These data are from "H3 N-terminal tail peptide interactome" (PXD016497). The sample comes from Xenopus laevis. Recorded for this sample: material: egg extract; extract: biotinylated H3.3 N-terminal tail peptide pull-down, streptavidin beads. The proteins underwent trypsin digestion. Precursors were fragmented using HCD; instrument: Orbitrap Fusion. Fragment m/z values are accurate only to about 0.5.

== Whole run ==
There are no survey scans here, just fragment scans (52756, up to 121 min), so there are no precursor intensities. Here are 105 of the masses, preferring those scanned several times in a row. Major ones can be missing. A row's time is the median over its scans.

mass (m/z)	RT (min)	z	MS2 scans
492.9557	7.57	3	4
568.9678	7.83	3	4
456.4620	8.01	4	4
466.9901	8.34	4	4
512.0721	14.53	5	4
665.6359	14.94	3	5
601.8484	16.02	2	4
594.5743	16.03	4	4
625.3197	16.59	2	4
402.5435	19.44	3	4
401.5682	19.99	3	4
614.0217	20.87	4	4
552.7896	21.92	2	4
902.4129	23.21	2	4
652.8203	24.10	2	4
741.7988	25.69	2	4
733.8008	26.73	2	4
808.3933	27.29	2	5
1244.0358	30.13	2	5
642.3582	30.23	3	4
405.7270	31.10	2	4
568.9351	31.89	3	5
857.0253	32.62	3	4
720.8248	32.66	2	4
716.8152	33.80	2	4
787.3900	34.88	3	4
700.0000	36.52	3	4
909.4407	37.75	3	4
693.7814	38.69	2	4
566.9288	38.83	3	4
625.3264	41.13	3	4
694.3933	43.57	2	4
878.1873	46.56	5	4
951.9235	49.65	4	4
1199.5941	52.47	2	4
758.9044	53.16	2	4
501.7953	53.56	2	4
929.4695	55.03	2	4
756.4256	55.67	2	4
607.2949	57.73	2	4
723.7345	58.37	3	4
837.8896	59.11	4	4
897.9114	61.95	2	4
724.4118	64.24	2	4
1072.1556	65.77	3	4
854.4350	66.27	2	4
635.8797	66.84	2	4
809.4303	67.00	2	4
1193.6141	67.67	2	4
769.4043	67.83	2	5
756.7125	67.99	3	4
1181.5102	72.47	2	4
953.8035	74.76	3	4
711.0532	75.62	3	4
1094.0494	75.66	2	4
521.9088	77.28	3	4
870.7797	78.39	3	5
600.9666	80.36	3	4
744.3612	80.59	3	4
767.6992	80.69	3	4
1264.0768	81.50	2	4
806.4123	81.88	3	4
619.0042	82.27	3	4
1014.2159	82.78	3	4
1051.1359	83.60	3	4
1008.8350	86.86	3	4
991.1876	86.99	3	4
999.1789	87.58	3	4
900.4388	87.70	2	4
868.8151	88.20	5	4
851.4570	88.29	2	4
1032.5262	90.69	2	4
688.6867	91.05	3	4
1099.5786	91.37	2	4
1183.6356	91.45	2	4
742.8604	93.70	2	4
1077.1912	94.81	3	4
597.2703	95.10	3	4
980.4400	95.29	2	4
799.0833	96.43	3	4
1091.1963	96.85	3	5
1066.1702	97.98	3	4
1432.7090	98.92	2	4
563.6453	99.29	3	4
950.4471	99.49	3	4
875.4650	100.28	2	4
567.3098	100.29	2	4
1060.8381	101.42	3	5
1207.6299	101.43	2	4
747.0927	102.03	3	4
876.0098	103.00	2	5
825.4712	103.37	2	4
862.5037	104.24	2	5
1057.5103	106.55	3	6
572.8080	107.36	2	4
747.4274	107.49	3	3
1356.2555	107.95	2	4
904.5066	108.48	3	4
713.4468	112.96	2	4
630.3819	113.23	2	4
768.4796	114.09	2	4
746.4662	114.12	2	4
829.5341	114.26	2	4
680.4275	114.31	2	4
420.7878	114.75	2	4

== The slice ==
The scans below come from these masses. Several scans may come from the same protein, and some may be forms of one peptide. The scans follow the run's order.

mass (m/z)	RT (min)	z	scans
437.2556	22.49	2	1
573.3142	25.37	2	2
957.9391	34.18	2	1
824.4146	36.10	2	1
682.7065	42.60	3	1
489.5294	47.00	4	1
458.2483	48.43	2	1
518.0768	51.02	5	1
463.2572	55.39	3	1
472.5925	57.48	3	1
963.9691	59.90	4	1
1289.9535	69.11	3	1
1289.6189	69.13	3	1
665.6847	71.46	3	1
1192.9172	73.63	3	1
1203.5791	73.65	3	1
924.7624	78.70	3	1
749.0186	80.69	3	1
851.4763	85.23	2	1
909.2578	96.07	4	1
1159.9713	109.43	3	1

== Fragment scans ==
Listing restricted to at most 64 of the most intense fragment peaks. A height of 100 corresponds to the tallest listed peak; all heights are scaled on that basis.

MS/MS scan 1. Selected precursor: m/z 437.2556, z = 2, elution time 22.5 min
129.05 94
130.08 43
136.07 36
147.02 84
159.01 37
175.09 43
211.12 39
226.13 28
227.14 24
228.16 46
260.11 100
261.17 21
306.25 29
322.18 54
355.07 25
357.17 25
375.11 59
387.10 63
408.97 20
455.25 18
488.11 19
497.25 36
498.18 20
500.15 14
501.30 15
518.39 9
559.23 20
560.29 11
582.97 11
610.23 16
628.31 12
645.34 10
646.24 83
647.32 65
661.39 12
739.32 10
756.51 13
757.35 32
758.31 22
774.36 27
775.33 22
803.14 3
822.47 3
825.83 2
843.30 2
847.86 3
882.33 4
Labelled peaks:
- 147.02: y1
- 260.11: y2
- 375.11: y3
- 488.11: y4
- 559.23: y5
- 646.24: y6
- 774.36: y7
- 228.16: b2
- 129.05: y1-H2O
- 357.17: y3-H2O
- 628.31: y6-H2O
- 211.12: b2-NH3
Potential peptides:
* VQSALDLK (confidence 99%)

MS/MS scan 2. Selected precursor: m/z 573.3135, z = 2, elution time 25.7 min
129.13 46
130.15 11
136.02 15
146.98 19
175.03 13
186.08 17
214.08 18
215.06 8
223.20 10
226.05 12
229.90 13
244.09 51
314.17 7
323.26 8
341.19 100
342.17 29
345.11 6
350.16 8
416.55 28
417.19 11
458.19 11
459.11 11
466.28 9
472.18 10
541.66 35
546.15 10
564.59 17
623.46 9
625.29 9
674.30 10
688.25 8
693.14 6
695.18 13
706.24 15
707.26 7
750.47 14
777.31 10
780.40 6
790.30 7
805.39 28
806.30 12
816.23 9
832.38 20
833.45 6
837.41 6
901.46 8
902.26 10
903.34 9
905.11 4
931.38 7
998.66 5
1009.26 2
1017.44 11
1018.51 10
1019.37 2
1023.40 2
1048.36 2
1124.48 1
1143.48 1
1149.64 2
Labelled peaks:
- 146.98: y1
- 341.19: y3
- 674.30: y6
- 1017.44: y9
- 472.18: b4
- 706.24: b6
- 805.39: b7
- 129.13: y1-H2O
- 323.26: y3-H2O
- 688.25: b6-H2O
- 777.31: a7
- 226.05: b2-H2O or y2-H2O
- 244.09: y2 or b2
- 902.26: b8 or y8
- 707.26: b6 iso1
- 806.30: b7 iso1
Potential peptides:
* KDIDSFVPPK (confidence 99%)

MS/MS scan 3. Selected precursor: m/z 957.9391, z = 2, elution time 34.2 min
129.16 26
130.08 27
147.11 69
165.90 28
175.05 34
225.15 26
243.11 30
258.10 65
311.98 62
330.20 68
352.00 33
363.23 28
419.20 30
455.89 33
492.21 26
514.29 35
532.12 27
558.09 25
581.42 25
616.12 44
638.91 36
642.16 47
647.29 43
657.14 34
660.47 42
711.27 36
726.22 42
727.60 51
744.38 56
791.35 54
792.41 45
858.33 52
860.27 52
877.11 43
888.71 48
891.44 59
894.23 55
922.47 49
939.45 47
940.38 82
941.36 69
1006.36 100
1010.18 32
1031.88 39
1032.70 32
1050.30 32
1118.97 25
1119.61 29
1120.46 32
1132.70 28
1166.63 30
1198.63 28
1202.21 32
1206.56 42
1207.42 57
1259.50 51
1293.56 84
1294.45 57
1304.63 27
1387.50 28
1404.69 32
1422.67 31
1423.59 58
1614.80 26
Labelled peaks:
- 147.11: y1
- 532.12: y4
- 791.35: y6
- 1006.36: y8
- 1119.61: y9
- 1206.56: y10
- 1293.56: y11
- 647.29: y11++
- 1422.67: y12
- 858.33: y14++
- 330.20: b3
- 129.16: y1-H2O
- 130.08: y1-NH3
- 891.44: b8-H2O
- 1294.45: y11 iso1
Potential peptides:
* LSEYESSINTMQQEQK (confidence 99%)

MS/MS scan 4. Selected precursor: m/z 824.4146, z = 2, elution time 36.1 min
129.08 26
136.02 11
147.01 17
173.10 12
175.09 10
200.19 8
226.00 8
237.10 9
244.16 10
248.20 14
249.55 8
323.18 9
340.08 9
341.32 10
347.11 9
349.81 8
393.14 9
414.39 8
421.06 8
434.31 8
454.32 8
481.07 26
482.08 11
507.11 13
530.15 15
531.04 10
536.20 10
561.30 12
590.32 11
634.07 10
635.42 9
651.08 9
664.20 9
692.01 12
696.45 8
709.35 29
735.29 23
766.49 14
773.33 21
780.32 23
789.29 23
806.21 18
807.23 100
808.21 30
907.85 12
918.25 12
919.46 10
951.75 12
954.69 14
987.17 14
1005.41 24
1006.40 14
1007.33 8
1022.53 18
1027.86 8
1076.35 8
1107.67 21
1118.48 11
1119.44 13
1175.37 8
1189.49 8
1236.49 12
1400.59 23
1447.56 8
Labelled peaks:
- 147.01: y1
- 248.20: y2
- 434.31: y4
- 590.32: y5
- 789.29: y7
- 918.25: y8
- 1005.41: y9
- 1118.48: y10
- 1189.49: y11
- 1447.56: y13
- 530.15: b5
- 1400.59: b13
- 129.08: y1-H2O
- 173.10: a2
- 1006.40: y9 iso1
Potential peptides:
* SLEEALSEAQRADTK (confidence 99%)

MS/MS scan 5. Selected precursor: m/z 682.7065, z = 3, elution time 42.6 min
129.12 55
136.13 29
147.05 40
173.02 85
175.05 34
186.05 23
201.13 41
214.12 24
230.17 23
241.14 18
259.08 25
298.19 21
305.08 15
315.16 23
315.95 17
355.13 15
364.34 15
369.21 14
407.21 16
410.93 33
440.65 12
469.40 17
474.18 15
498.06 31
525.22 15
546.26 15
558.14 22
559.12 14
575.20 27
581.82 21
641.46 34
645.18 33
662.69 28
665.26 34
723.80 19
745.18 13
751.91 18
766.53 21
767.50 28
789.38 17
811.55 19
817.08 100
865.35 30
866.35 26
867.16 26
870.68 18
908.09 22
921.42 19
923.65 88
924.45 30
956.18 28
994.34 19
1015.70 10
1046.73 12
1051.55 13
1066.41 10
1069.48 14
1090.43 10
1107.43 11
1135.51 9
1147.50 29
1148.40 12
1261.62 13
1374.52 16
Labelled peaks:
- 175.05: y1
- 546.26: y4
- 789.38: y6
- 1046.73: y8
- 1147.50: y9
- 766.53: y13++
- 817.08: y14++
- 923.65: y16++
- 201.13: b2
- 315.16: b3
- 581.82: b16+++
- 173.02: a2
- 1148.40: y9 iso1
Potential peptides:
* SLNVTSALITEKDKELER (confidence 99%)

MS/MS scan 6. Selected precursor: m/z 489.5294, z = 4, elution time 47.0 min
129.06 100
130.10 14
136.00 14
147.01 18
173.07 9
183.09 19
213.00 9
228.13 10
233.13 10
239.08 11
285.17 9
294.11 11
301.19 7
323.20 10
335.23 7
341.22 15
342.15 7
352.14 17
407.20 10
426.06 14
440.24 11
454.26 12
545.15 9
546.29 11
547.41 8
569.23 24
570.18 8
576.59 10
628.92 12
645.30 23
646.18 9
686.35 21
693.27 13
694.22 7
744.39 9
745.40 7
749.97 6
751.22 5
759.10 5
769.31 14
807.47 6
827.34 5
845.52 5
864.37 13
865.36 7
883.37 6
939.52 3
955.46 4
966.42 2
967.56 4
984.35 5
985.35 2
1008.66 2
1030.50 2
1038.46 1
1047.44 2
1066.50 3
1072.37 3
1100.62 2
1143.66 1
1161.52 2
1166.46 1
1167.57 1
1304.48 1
Labelled peaks:
- 147.01: y1
- 294.11: y2
- 407.20: y3
- 645.30: y5
- 323.20: y5++
- 744.39: y6
- 845.52: y7
- 1161.52: y10
- 864.37: y15++
- 576.59: y15+++
- 228.13: b2
- 440.24: b4
- 285.17: b5++
- 341.22: b6++
- 129.06: y1-H2O
- 827.34: y7-H2O
- 628.92: y11-H2O++
- 646.18: y5 iso1
Potential peptides:
* KVPDKLLDSNTVTHLFK (confidence 99%)

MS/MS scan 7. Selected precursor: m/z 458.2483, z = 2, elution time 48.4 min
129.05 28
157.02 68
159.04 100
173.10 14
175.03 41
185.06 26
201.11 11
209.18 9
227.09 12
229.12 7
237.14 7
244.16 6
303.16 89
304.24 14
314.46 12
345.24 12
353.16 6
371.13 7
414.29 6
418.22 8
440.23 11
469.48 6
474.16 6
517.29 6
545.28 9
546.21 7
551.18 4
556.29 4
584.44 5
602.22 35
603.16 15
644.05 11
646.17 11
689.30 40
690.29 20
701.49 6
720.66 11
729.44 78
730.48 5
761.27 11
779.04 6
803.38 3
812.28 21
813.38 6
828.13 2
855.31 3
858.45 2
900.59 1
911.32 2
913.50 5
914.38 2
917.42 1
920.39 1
Labelled peaks:
- 175.03: y1
- 345.24: y3
- 474.16: y4
- 545.28: y5
- 602.22: y6
- 689.30: y7
- 227.09: b2
- 371.13: b4
- 157.02: y1-H2O
- 584.44: y6-H2O
- 209.18: b2-H2O
- 353.16: b4-H2O
- 414.29: a5
- 603.16: y6 iso1
- 690.29: y7 iso1
Potential peptides:
* (ac)-ALSGAEGLR (confidence 99%)

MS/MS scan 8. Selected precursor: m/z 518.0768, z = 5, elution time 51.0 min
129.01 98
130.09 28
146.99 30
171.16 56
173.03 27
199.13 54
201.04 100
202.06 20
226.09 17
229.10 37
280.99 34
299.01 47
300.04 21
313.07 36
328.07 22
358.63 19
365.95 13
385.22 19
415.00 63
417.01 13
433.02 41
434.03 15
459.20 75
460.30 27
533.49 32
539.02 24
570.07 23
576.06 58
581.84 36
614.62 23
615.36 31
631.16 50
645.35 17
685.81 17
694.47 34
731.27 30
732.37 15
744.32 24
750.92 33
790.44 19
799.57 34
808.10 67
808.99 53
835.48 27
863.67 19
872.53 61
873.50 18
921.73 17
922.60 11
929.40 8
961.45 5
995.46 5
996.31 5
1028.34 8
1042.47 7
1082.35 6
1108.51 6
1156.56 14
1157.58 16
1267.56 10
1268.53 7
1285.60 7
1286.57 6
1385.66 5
Labelled peaks:
- 146.99: y1
- 459.20: y4
- 731.27: y7
- 694.47: y13++
- 750.92: y14++
- 808.10: y15++
- 539.02: y15+++
- 872.53: y16++
- 581.84: y16+++
- 921.73: y17++
- 199.13: b2
- 328.07: b3
- 385.22: b4
- 631.16: b6
- 744.32: b7
- 1156.56: b22++
- 129.01: y1-H2O
- 929.40: y9-NH3
- 171.16: a2
- 685.81: y13-NH3++ or y13-H2O++
- 460.30: y4 iso1
- 732.37: y7 iso1
Potential peptides:
* VVEGMDIVENLDRLGSQSGKPSKK (confidence 99%)

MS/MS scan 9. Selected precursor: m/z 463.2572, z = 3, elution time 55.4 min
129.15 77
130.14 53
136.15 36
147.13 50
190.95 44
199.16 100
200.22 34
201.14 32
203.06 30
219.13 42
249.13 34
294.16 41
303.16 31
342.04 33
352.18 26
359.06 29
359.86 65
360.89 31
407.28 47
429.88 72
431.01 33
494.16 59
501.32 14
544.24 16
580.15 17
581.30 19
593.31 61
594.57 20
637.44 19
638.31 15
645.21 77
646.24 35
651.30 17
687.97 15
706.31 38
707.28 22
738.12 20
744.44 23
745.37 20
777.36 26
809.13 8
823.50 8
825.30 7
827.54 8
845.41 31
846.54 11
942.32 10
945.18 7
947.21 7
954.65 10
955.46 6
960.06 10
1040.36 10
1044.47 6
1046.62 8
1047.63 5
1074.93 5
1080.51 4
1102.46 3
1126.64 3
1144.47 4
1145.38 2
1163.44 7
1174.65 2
Relative to scan 6, this peptide measures about 567.34 Da lighter. Recurring here: scan 6's y1, y2, y3, y5, y6 and y7.
Labelled peaks:
- 147.13: y1
- 294.16: y2
- 407.28: y3
- 544.24: y4
- 645.21: y5
- 744.44: y6
- 249.13: y6+++
- 845.41: y7
- 1046.62: y9
- 581.30: y10++
- 342.04: b3
- 129.15: y1-H2O
- 1144.47: y10-NH3
- 199.16: a2
- 646.24: y5 iso1
- 846.54: y7 iso1
- 1047.63: y9 iso1
- 1145.38: y10-NH3 iso1
Potential peptides:
* LLDSNTVTHLFK (confidence 99%)

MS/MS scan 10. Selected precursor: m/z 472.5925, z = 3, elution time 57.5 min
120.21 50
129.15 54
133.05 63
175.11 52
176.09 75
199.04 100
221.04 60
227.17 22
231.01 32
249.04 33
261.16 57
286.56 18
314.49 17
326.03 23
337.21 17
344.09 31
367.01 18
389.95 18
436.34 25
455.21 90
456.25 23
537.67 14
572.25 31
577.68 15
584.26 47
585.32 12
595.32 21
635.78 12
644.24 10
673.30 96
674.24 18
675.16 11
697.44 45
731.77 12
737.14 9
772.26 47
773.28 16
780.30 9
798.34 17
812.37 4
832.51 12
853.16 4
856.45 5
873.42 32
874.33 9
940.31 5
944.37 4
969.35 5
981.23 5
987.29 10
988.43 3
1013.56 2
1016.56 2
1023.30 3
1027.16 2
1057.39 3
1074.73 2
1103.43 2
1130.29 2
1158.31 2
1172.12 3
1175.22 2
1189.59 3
Labelled peaks:
- 175.11: y1
- 572.25: y4
- 286.56: y4++
- 673.30: y5
- 337.21: y5++
- 772.26: y6
- 873.42: y7
- 537.67: y9++
- 1189.59: y10
- 595.32: y10++
- 227.17: b2
- 644.24: b6
- 856.45: y7-NH3
- 1057.39: y9-NH3
- 199.04: a2
- 120.21: imm. F
- 674.24: y5 iso1
- 773.28: y6 iso1
- 874.33: y7 iso1
Potential peptides:
* LLDSNTVTHLFR (confidence 99%)

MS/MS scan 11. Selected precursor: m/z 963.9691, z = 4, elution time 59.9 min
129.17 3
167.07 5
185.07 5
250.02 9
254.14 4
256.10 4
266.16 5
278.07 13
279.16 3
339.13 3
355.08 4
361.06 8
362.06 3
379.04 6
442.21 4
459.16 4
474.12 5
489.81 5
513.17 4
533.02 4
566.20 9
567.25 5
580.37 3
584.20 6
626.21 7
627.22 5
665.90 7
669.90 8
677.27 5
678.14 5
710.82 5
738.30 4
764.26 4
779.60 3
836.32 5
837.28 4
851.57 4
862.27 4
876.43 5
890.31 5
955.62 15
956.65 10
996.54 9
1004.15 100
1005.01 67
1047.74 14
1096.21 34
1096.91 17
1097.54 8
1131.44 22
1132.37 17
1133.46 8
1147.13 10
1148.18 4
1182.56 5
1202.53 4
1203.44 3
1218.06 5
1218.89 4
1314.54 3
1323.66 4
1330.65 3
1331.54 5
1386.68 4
Labelled peaks:
- 626.21: y5
- 1131.44: y10
- 566.20: y10++
- 1202.53: y11
- 955.62: y18++
- 1004.15: y19++
- 1047.74: y20++
- 1096.21: y21++
- 379.04: b3
- 836.32: b8
- 361.06: b3-H2O
- 474.12: b4-H2O
- 677.27: b6-NH3
- 1331.54: b14-NH3
- 250.02: a2
- 278.07: y2 or b2
- 1132.37: y10 iso1
Potential peptides:
* NYTLDSAAAASPSVAAATPSPPPQSAVQAPGSTYPNHMK (confidence 90%)

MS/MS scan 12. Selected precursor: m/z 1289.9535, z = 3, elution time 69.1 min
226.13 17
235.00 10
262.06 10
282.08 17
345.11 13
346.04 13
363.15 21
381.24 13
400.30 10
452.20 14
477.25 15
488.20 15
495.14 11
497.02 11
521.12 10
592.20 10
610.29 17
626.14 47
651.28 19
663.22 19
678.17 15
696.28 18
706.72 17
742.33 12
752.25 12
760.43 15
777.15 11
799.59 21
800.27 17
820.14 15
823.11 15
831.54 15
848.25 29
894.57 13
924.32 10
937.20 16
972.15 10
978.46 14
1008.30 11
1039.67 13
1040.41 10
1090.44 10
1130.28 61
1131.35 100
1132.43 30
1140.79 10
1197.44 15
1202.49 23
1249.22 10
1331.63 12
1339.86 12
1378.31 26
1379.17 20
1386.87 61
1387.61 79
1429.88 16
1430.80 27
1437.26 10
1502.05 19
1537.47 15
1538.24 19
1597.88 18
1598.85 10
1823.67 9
Labelled peaks:
- 626.14: y5
- 1131.35: y10
- 1202.49: y11
- 1597.88: y15
- 799.59: y15++
- 1823.67: y17
- 1040.41: y20++
- 1090.44: y21++
- 831.54: y25+++
- 1387.61: y28++
- 1430.80: y29++
- 1502.05: y31++
- 1537.47: y32++
- 262.06: b2
- 363.15: b3
- 696.28: b6
- 937.20: b9
- 1008.30: b10
- 1378.31: y28-H2O++
- 345.11: b3-H2O
- 346.04: b3-NH3
- 592.20: b5-NH3
- 678.17: b6-H2O
- 848.25: b8-H2O
- 978.46: b21-H2O++
- 1437.26: b31-H2O++
- 1132.43: y10 iso1
- 1598.85: y15 iso1
Potential peptides:
* NFTMDSVAAASPPSVAAATPSAPQ(deam)PAVQAPGSTYPNHMK (confidence 40%)
* NFTMDSVAAASPPSVAAATPSAPQPAVQ(deam)APGSTYPNHMK (confidence 35%)
* NFTMDSVAAASPPSVAAATPSAPQPAVQAPGSTYPNHMK via the M+1 peak (confidence 10%)

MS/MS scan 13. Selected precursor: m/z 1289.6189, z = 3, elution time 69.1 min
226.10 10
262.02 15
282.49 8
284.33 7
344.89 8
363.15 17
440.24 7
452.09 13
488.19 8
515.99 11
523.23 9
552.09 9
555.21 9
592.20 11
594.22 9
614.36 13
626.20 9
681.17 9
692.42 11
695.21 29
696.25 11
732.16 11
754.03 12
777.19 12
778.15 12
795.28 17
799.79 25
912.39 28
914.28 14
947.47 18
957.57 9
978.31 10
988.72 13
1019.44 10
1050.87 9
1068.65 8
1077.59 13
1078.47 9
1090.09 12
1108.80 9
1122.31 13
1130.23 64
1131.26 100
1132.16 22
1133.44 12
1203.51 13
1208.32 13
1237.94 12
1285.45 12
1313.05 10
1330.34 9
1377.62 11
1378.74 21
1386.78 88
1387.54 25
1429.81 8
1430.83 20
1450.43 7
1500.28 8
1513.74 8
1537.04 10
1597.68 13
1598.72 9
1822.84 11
Labelled peaks:
- 626.20: y5
- 1131.26: y10
- 1597.68: y15
- 1822.84: y17
- 947.47: y18++
- 1090.09: y21++
- 1386.78: y28++
- 1537.04: y32++
- 262.02: b2
- 363.15: b3
- 795.28: b7
- 1377.62: y28-H2O++
- 592.20: b5-NH3
- 777.19: b7-H2O
- 1132.16: y10 iso1
- 1598.72: y15 iso1
Potential peptides:
* NFTMDSVAAASPPSVAAATPSAPQPAVQAPGSTYPNHMK (confidence 90%)

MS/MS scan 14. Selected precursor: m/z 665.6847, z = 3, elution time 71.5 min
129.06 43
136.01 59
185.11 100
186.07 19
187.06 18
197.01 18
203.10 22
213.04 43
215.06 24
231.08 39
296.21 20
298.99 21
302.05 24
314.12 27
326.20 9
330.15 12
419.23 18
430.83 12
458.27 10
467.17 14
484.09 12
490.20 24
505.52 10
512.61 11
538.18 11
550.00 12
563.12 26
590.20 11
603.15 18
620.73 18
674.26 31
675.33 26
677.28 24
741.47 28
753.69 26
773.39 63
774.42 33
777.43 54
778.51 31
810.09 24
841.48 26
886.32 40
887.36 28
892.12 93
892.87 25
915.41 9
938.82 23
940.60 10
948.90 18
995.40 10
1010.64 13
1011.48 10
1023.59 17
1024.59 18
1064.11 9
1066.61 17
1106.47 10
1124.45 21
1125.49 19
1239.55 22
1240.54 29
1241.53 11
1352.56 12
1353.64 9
Labelled peaks:
- 419.23: y3
- 490.20: y4
- 603.15: y5
- 302.05: y5++
- 674.26: y6
- 773.39: y7
- 886.32: y8
- 1023.59: y9
- 1124.45: y10
- 563.12: y10++
- 1239.55: y11
- 620.73: y11++
- 1352.56: y12
- 677.28: y12++
- 741.47: y13++
- 841.48: y15++
- 892.12: y16++
- 948.90: y17++
- 213.04: b2
- 314.12: b3
- 753.69: b14++
- 296.21: b3-H2O
- 185.11: a2
- 774.42: y7 iso1
- 887.36: y8 iso1
- 1353.64: y12 iso1
Potential peptides:
* VLTEAEIDTHLVALAERD (confidence 99%)

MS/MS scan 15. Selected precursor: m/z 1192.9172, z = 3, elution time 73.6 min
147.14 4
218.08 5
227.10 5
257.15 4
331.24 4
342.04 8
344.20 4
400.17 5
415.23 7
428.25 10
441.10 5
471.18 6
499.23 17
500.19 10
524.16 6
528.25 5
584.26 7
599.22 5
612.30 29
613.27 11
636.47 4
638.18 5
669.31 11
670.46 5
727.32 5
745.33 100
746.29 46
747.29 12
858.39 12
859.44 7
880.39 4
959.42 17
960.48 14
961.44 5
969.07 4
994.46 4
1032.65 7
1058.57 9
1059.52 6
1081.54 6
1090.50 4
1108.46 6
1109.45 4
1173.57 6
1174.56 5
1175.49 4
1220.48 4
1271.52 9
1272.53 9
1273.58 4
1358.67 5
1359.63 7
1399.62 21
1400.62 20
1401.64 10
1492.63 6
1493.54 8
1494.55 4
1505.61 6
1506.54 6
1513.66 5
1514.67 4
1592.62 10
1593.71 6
Labelled peaks:
- 147.14: y1
- 218.08: y2
- 331.24: y3
- 745.33: y7
- 858.39: y8
- 959.42: y9
- 1058.57: y10
- 1173.57: y11
- 1399.62: y13
- 1513.66: y14
- 400.17: b3
- 499.23: b4
- 612.30: b5
- 669.31: b6
- 880.39: b8
- 994.46: b9
- 1108.46: b10
- 1271.52: b11
- 636.47: b11++
- 1358.67: b12
- 1505.61: b13
- 1592.62: b14
- 1032.65: b18++
- 727.32: y7-H2O
- 1090.50: b10-H2O
- 584.26: a5
- 613.27: b5 iso1
- 670.46: b6 iso1
- 746.29: y7 iso1
- 859.44: y8 iso1
- 1059.52: y10 iso1
- 1109.45: b10 iso1
- 1174.56: y11 iso1
- 1272.53: b11 iso1
- 1400.62: y13 iso1
- 1506.54: b13 iso1
- 1514.67: y14 iso1
- 1593.71: b14 iso1
Potential peptides:
* RGWVLGPNNNYSFSSQQQNPEDVTIPSTELAK (confidence 99%)

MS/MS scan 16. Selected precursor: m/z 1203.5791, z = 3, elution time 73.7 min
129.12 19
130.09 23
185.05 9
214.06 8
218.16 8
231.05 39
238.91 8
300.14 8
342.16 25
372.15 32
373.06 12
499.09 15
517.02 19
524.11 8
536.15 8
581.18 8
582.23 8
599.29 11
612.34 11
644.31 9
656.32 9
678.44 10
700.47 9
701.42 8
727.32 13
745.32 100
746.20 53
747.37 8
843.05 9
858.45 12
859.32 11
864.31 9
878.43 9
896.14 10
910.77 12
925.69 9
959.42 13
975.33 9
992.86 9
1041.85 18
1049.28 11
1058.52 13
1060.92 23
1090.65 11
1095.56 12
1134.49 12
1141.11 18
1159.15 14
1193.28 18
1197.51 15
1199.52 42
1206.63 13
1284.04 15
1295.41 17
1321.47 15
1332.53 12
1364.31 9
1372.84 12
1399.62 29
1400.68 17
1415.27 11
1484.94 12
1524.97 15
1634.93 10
Labelled peaks:
- 218.16: y2
- 231.05: y4++
- 745.32: y7
- 858.45: y8
- 959.42: y9
- 1058.52: y10
- 1399.62: y13
- 700.47: y13++
- 992.86: y18++
- 214.06: b2
- 644.31: b5
- 1524.97: b27++
- 130.09: y1-NH3
- 727.32: y7-H2O
- 129.12: a1 or y1-H2O
- 1197.51: p-H2O+++
- 746.20: y7 iso1
- 1400.68: y13 iso1
Potential peptides:
* RGW(diox)VLGPNNNYSFSSQQQNPEDVTIPSTELAK (confidence 25%)

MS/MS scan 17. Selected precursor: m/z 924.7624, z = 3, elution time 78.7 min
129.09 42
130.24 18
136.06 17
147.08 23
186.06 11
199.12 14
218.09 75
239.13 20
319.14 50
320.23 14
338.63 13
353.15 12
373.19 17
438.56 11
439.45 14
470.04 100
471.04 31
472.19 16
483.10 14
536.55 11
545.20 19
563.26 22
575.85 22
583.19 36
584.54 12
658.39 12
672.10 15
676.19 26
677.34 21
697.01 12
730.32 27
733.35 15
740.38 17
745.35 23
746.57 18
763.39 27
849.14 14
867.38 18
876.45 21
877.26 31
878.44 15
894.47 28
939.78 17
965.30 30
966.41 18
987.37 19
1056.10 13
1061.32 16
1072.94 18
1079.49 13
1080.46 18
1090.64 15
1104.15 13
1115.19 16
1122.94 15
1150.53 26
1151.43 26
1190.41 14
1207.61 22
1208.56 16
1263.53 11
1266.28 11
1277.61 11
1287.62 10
Labelled peaks:
- 147.08: y1
- 218.09: y2
- 319.14: y3
- 470.04: y4
- 583.19: y5
- 730.32: y6
- 877.26: y7
- 439.45: y7++
- 1263.53: y11
- 239.13: b2
- 563.26: b6
- 676.19: b7
- 338.63: b7++
- 763.39: b8
- 894.47: b9
- 965.30: b10
- 1079.49: b11
- 1150.53: b12
- 1207.61: b13
- 129.09: y1-H2O
- 987.37: y8-H2O
- 545.20: b6-H2O
- 658.39: b7-H2O
- 745.35: b8-H2O
- 876.45: b9-H2O
- 471.04: y4 iso1
- 878.44: y7 iso1
- 966.41: b10 iso1
- 1208.56: b13 iso1
Potential peptides:
* HTGPGILSMANAGSNTNGSQFFIC(triox)TAK (confidence 90%)

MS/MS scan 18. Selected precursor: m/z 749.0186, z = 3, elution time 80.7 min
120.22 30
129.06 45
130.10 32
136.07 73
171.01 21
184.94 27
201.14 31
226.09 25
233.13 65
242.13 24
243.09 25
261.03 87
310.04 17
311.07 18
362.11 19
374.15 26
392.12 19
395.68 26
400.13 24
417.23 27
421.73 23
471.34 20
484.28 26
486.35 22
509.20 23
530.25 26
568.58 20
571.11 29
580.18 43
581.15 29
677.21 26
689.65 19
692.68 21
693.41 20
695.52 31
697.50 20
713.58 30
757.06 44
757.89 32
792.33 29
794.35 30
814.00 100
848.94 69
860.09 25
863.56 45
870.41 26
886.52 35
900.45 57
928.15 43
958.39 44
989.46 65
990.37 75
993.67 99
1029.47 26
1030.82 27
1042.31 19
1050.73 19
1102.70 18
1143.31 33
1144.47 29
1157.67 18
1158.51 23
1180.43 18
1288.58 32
Labelled peaks:
- 362.11: y3
- 509.20: y4
- 695.52: y6
- 794.35: y7
- 1143.31: y10
- 693.41: y12++
- 184.94: b3++
- 242.13: b4++
- 989.46: b8
- 1288.58: b11
- 129.06: y1-H2O
- 677.21: y6-H2O
- 243.09: a2
- 580.18: y5 or b10++
- 120.22: imm. F
- 136.07: imm. Y
- 1144.47: y10 iso1
Potential peptides:
* NRPDEFTELGEYVDAFSQK (confidence 99%)

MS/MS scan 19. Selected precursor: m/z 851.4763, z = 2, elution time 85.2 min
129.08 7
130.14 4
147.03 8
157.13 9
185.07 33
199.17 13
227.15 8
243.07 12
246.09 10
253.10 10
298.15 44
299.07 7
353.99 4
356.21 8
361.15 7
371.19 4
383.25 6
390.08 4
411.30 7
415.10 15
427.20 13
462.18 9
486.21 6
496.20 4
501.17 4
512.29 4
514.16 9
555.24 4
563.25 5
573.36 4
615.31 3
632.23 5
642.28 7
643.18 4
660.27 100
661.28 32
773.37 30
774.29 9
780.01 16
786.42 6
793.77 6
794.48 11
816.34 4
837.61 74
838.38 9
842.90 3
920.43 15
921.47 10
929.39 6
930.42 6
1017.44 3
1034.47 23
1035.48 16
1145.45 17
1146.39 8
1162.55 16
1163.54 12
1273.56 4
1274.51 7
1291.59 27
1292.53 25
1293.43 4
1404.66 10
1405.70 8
Labelled peaks:
- 147.03: y1
- 246.09: y2
- 361.15: y3
- 462.18: y4
- 563.25: y5
- 660.27: y6
- 773.37: y7
- 920.43: y8
- 1034.47: y9
- 1162.55: y10
- 1291.59: y11
- 1404.66: y12
- 185.07: b2
- 298.15: b3
- 411.30: b4
- 929.39: b8
- 129.08: y1-H2O
- 642.28: y6-H2O
- 1017.44: y9-NH3
- 1145.45: y10-NH3
- 1273.56: y11-H2O
- 1274.51: y11-NH3
- 157.13: a2
- 383.25: a4
- 512.29: a5
- 661.28: y6 iso1
- 774.29: y7 iso1
- 921.47: y8 iso1
- 1035.48: y9 iso1
- 1146.39: y10-NH3 iso1
- 1163.54: y10 iso1
- 1292.53: y11 iso1
- 1405.70: y12 iso1
Potential peptides:
* LALLEQNFLPTTDVK (confidence 99%)

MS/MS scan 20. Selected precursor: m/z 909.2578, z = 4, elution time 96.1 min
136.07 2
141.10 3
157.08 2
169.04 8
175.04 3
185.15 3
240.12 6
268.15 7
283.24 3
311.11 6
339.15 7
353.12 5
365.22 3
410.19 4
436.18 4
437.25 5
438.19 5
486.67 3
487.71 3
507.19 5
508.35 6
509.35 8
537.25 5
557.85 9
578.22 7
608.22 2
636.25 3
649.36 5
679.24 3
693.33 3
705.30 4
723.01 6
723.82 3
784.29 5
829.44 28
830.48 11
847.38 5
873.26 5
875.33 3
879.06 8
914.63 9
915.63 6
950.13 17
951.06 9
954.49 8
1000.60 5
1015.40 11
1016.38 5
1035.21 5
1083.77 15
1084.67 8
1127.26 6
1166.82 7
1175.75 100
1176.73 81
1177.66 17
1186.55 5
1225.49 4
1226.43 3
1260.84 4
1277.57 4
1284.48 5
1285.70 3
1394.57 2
Labelled peaks:
- 175.04: y1
- 954.49: y8
- 879.06: y16++
- 914.63: y17++
- 950.13: y18++
- 1035.21: y20++
- 1083.77: y21++
- 1127.26: y22++
- 1175.75: y23++
- 1260.84: y25++
- 240.12: b3
- 311.11: b4
- 507.19: b6
- 578.22: b7
- 649.36: b8
- 847.38: b10
- 1015.40: b12
- 557.85: b13++
- 829.44: y15++ or b10-H2O
- 1016.38: b12 iso1
Potential peptides:
* AAPAPVAAPTPAVAVPSPAVAAVPSGVFTDVPISNIRR (confidence 99%)

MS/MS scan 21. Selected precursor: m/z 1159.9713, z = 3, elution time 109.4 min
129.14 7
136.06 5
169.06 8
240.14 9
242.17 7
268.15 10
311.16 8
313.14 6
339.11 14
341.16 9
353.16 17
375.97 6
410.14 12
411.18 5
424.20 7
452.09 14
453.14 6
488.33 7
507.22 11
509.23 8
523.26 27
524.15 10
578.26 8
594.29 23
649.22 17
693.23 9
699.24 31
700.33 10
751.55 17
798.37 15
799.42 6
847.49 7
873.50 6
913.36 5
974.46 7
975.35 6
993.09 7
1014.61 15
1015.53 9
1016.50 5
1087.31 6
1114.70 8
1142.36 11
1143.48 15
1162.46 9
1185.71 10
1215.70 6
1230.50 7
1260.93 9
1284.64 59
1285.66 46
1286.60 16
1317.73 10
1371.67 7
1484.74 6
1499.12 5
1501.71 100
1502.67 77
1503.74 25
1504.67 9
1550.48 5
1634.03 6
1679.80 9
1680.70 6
Compared with scan 20, this peptide measures about 156.11 Da lighter. The peaks in common include that scan's b3, b4, b6, b7, b8 and b10. Shifted by that mass: that scan's y8 to 798.37 (y7 here).
Labelled peaks:
- 699.24: y6
- 798.37: y7
- 913.36: y8
- 1014.61: y9
- 1317.73: y12
- 1501.71: y14
- 751.55: y14++
- 240.14: b3
- 311.16: b4
- 507.22: b6
- 578.26: b7
- 649.22: b8
- 847.49: b10
- 424.20: b10++
- 1114.70: b13
- 1185.71: b14
- 1284.64: b15
- 1143.48: y10-H2O
- 1484.74: y14-NH3
- 700.33: y6 iso1
- 799.42: y7 iso1
- 1285.66: b15 iso1
- 1502.67: y14 iso1
Potential peptides:
* AAPAPVAAPTPAVAVPSPAVAAVPSGVFTDVPISNIR (confidence 90%)

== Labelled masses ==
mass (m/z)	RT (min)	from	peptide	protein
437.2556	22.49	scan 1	VQSALDLK	smc2
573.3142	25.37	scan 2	KDIDSFVPPK	dlat.L
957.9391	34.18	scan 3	LSEYESSINTMQQEQK	clip1.S
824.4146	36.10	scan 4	SLEEALSEAQRADTK	smc2
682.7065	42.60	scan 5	SLNVTSALITEKDKELER	clip1.S
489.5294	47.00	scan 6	KVPDKLLDSNTVTHLFK	a variant or close relative of psma6.L
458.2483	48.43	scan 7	(ac)-ALSGAEGLR	psmd8.S
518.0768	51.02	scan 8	VVEGMDIVENLDRLGSQSGKPSKK	ppia.S
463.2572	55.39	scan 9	LLDSNTVTHLFK	a variant or close relative of psma6.L
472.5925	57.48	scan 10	LLDSNTVTHLFR	psma6.L
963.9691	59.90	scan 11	NYTLDSAAAASPSVAAATPSPPPQSAVQAPGSTYPNHMK	dlat.L
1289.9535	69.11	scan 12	NFTMDSVAAASPPSVAAATPSAPQ(deam)PAVQAPGSTYPNHMK (modification uncertain)	a variant or close relative of dlat.L
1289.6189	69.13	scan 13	NFTMDSVAAASPPSVAAATPSAPQPAVQAPGSTYPNHMK	a variant or close relative of dlat.L
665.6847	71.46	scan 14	VLTEAEIDTHLVALAERD	psma6.L
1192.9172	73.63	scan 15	RGWVLGPNNNYSFSSQQQNPEDVTIPSTELAK	psmd8.S
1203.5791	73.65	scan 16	RGW(diox)VLGPNNNYSFSSQQQNPEDVTIPSTELAK (only a guess)	psmd8.S, if the peptide is right
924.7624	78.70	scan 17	HTGPGILSMANAGSNTNGSQFFIC(triox)TAK	ppia.S
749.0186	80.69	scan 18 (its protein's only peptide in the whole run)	NRPDEFTELGEYVDAFSQK	snx7.L (rests on one peptide)
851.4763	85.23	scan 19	LALLEQNFLPTTDVK	psmd8.S
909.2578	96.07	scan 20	AAPAPVAAPTPAVAVPSPAVAAVPSGVFTDVPISNIRR	dlat.L
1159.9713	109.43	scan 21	AAPAPVAAPTPAVAVPSPAVAAVPSGVFTDVPISNIR	dlat.L

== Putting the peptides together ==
- Scans 1 and 4: 2 peptides of Structural maintenance of chromosomes protein 2 (smc2, P50533). These scans cover residues 298-320 of its 1203 residues.
- Scans 2, 11, 12, 13, 20 and 21: 5 peptides of Acetyltransferase component of pyruvate dehydrogenase complex (dlat.L, A0AUS4) or of its close relatives.
- Scans 3 and 5: 2 peptides of CAP-Gly domain-containing linker protein 1 isoform X1 (clip1.S, A0A8J1M4S7). These scans cover residues 1129-1144 and 2152-2169 of its 2363 residues.
- Scans 6, 9, 10 and 14: 4 peptides of Proteasome subunit alpha type (psma6.L, Q6AZR7) or of its close relatives.
- Scans 7, 15 and 19: 3 peptides of 26S proteasome non-ATPase regulatory subunit 8 (psmd8.S, A0A8J0TRB8). These scans cover residues 41-49, 81-95 and 266-297 of its 310 residues. Scan 16 may belong here too.
- Scans 8 and 17: 2 peptides of Peptidyl-prolyl cis-trans isomerase (ppia.S, Q8AVP8). These scans cover residues 92-118 and 132-155 of its 164 residues.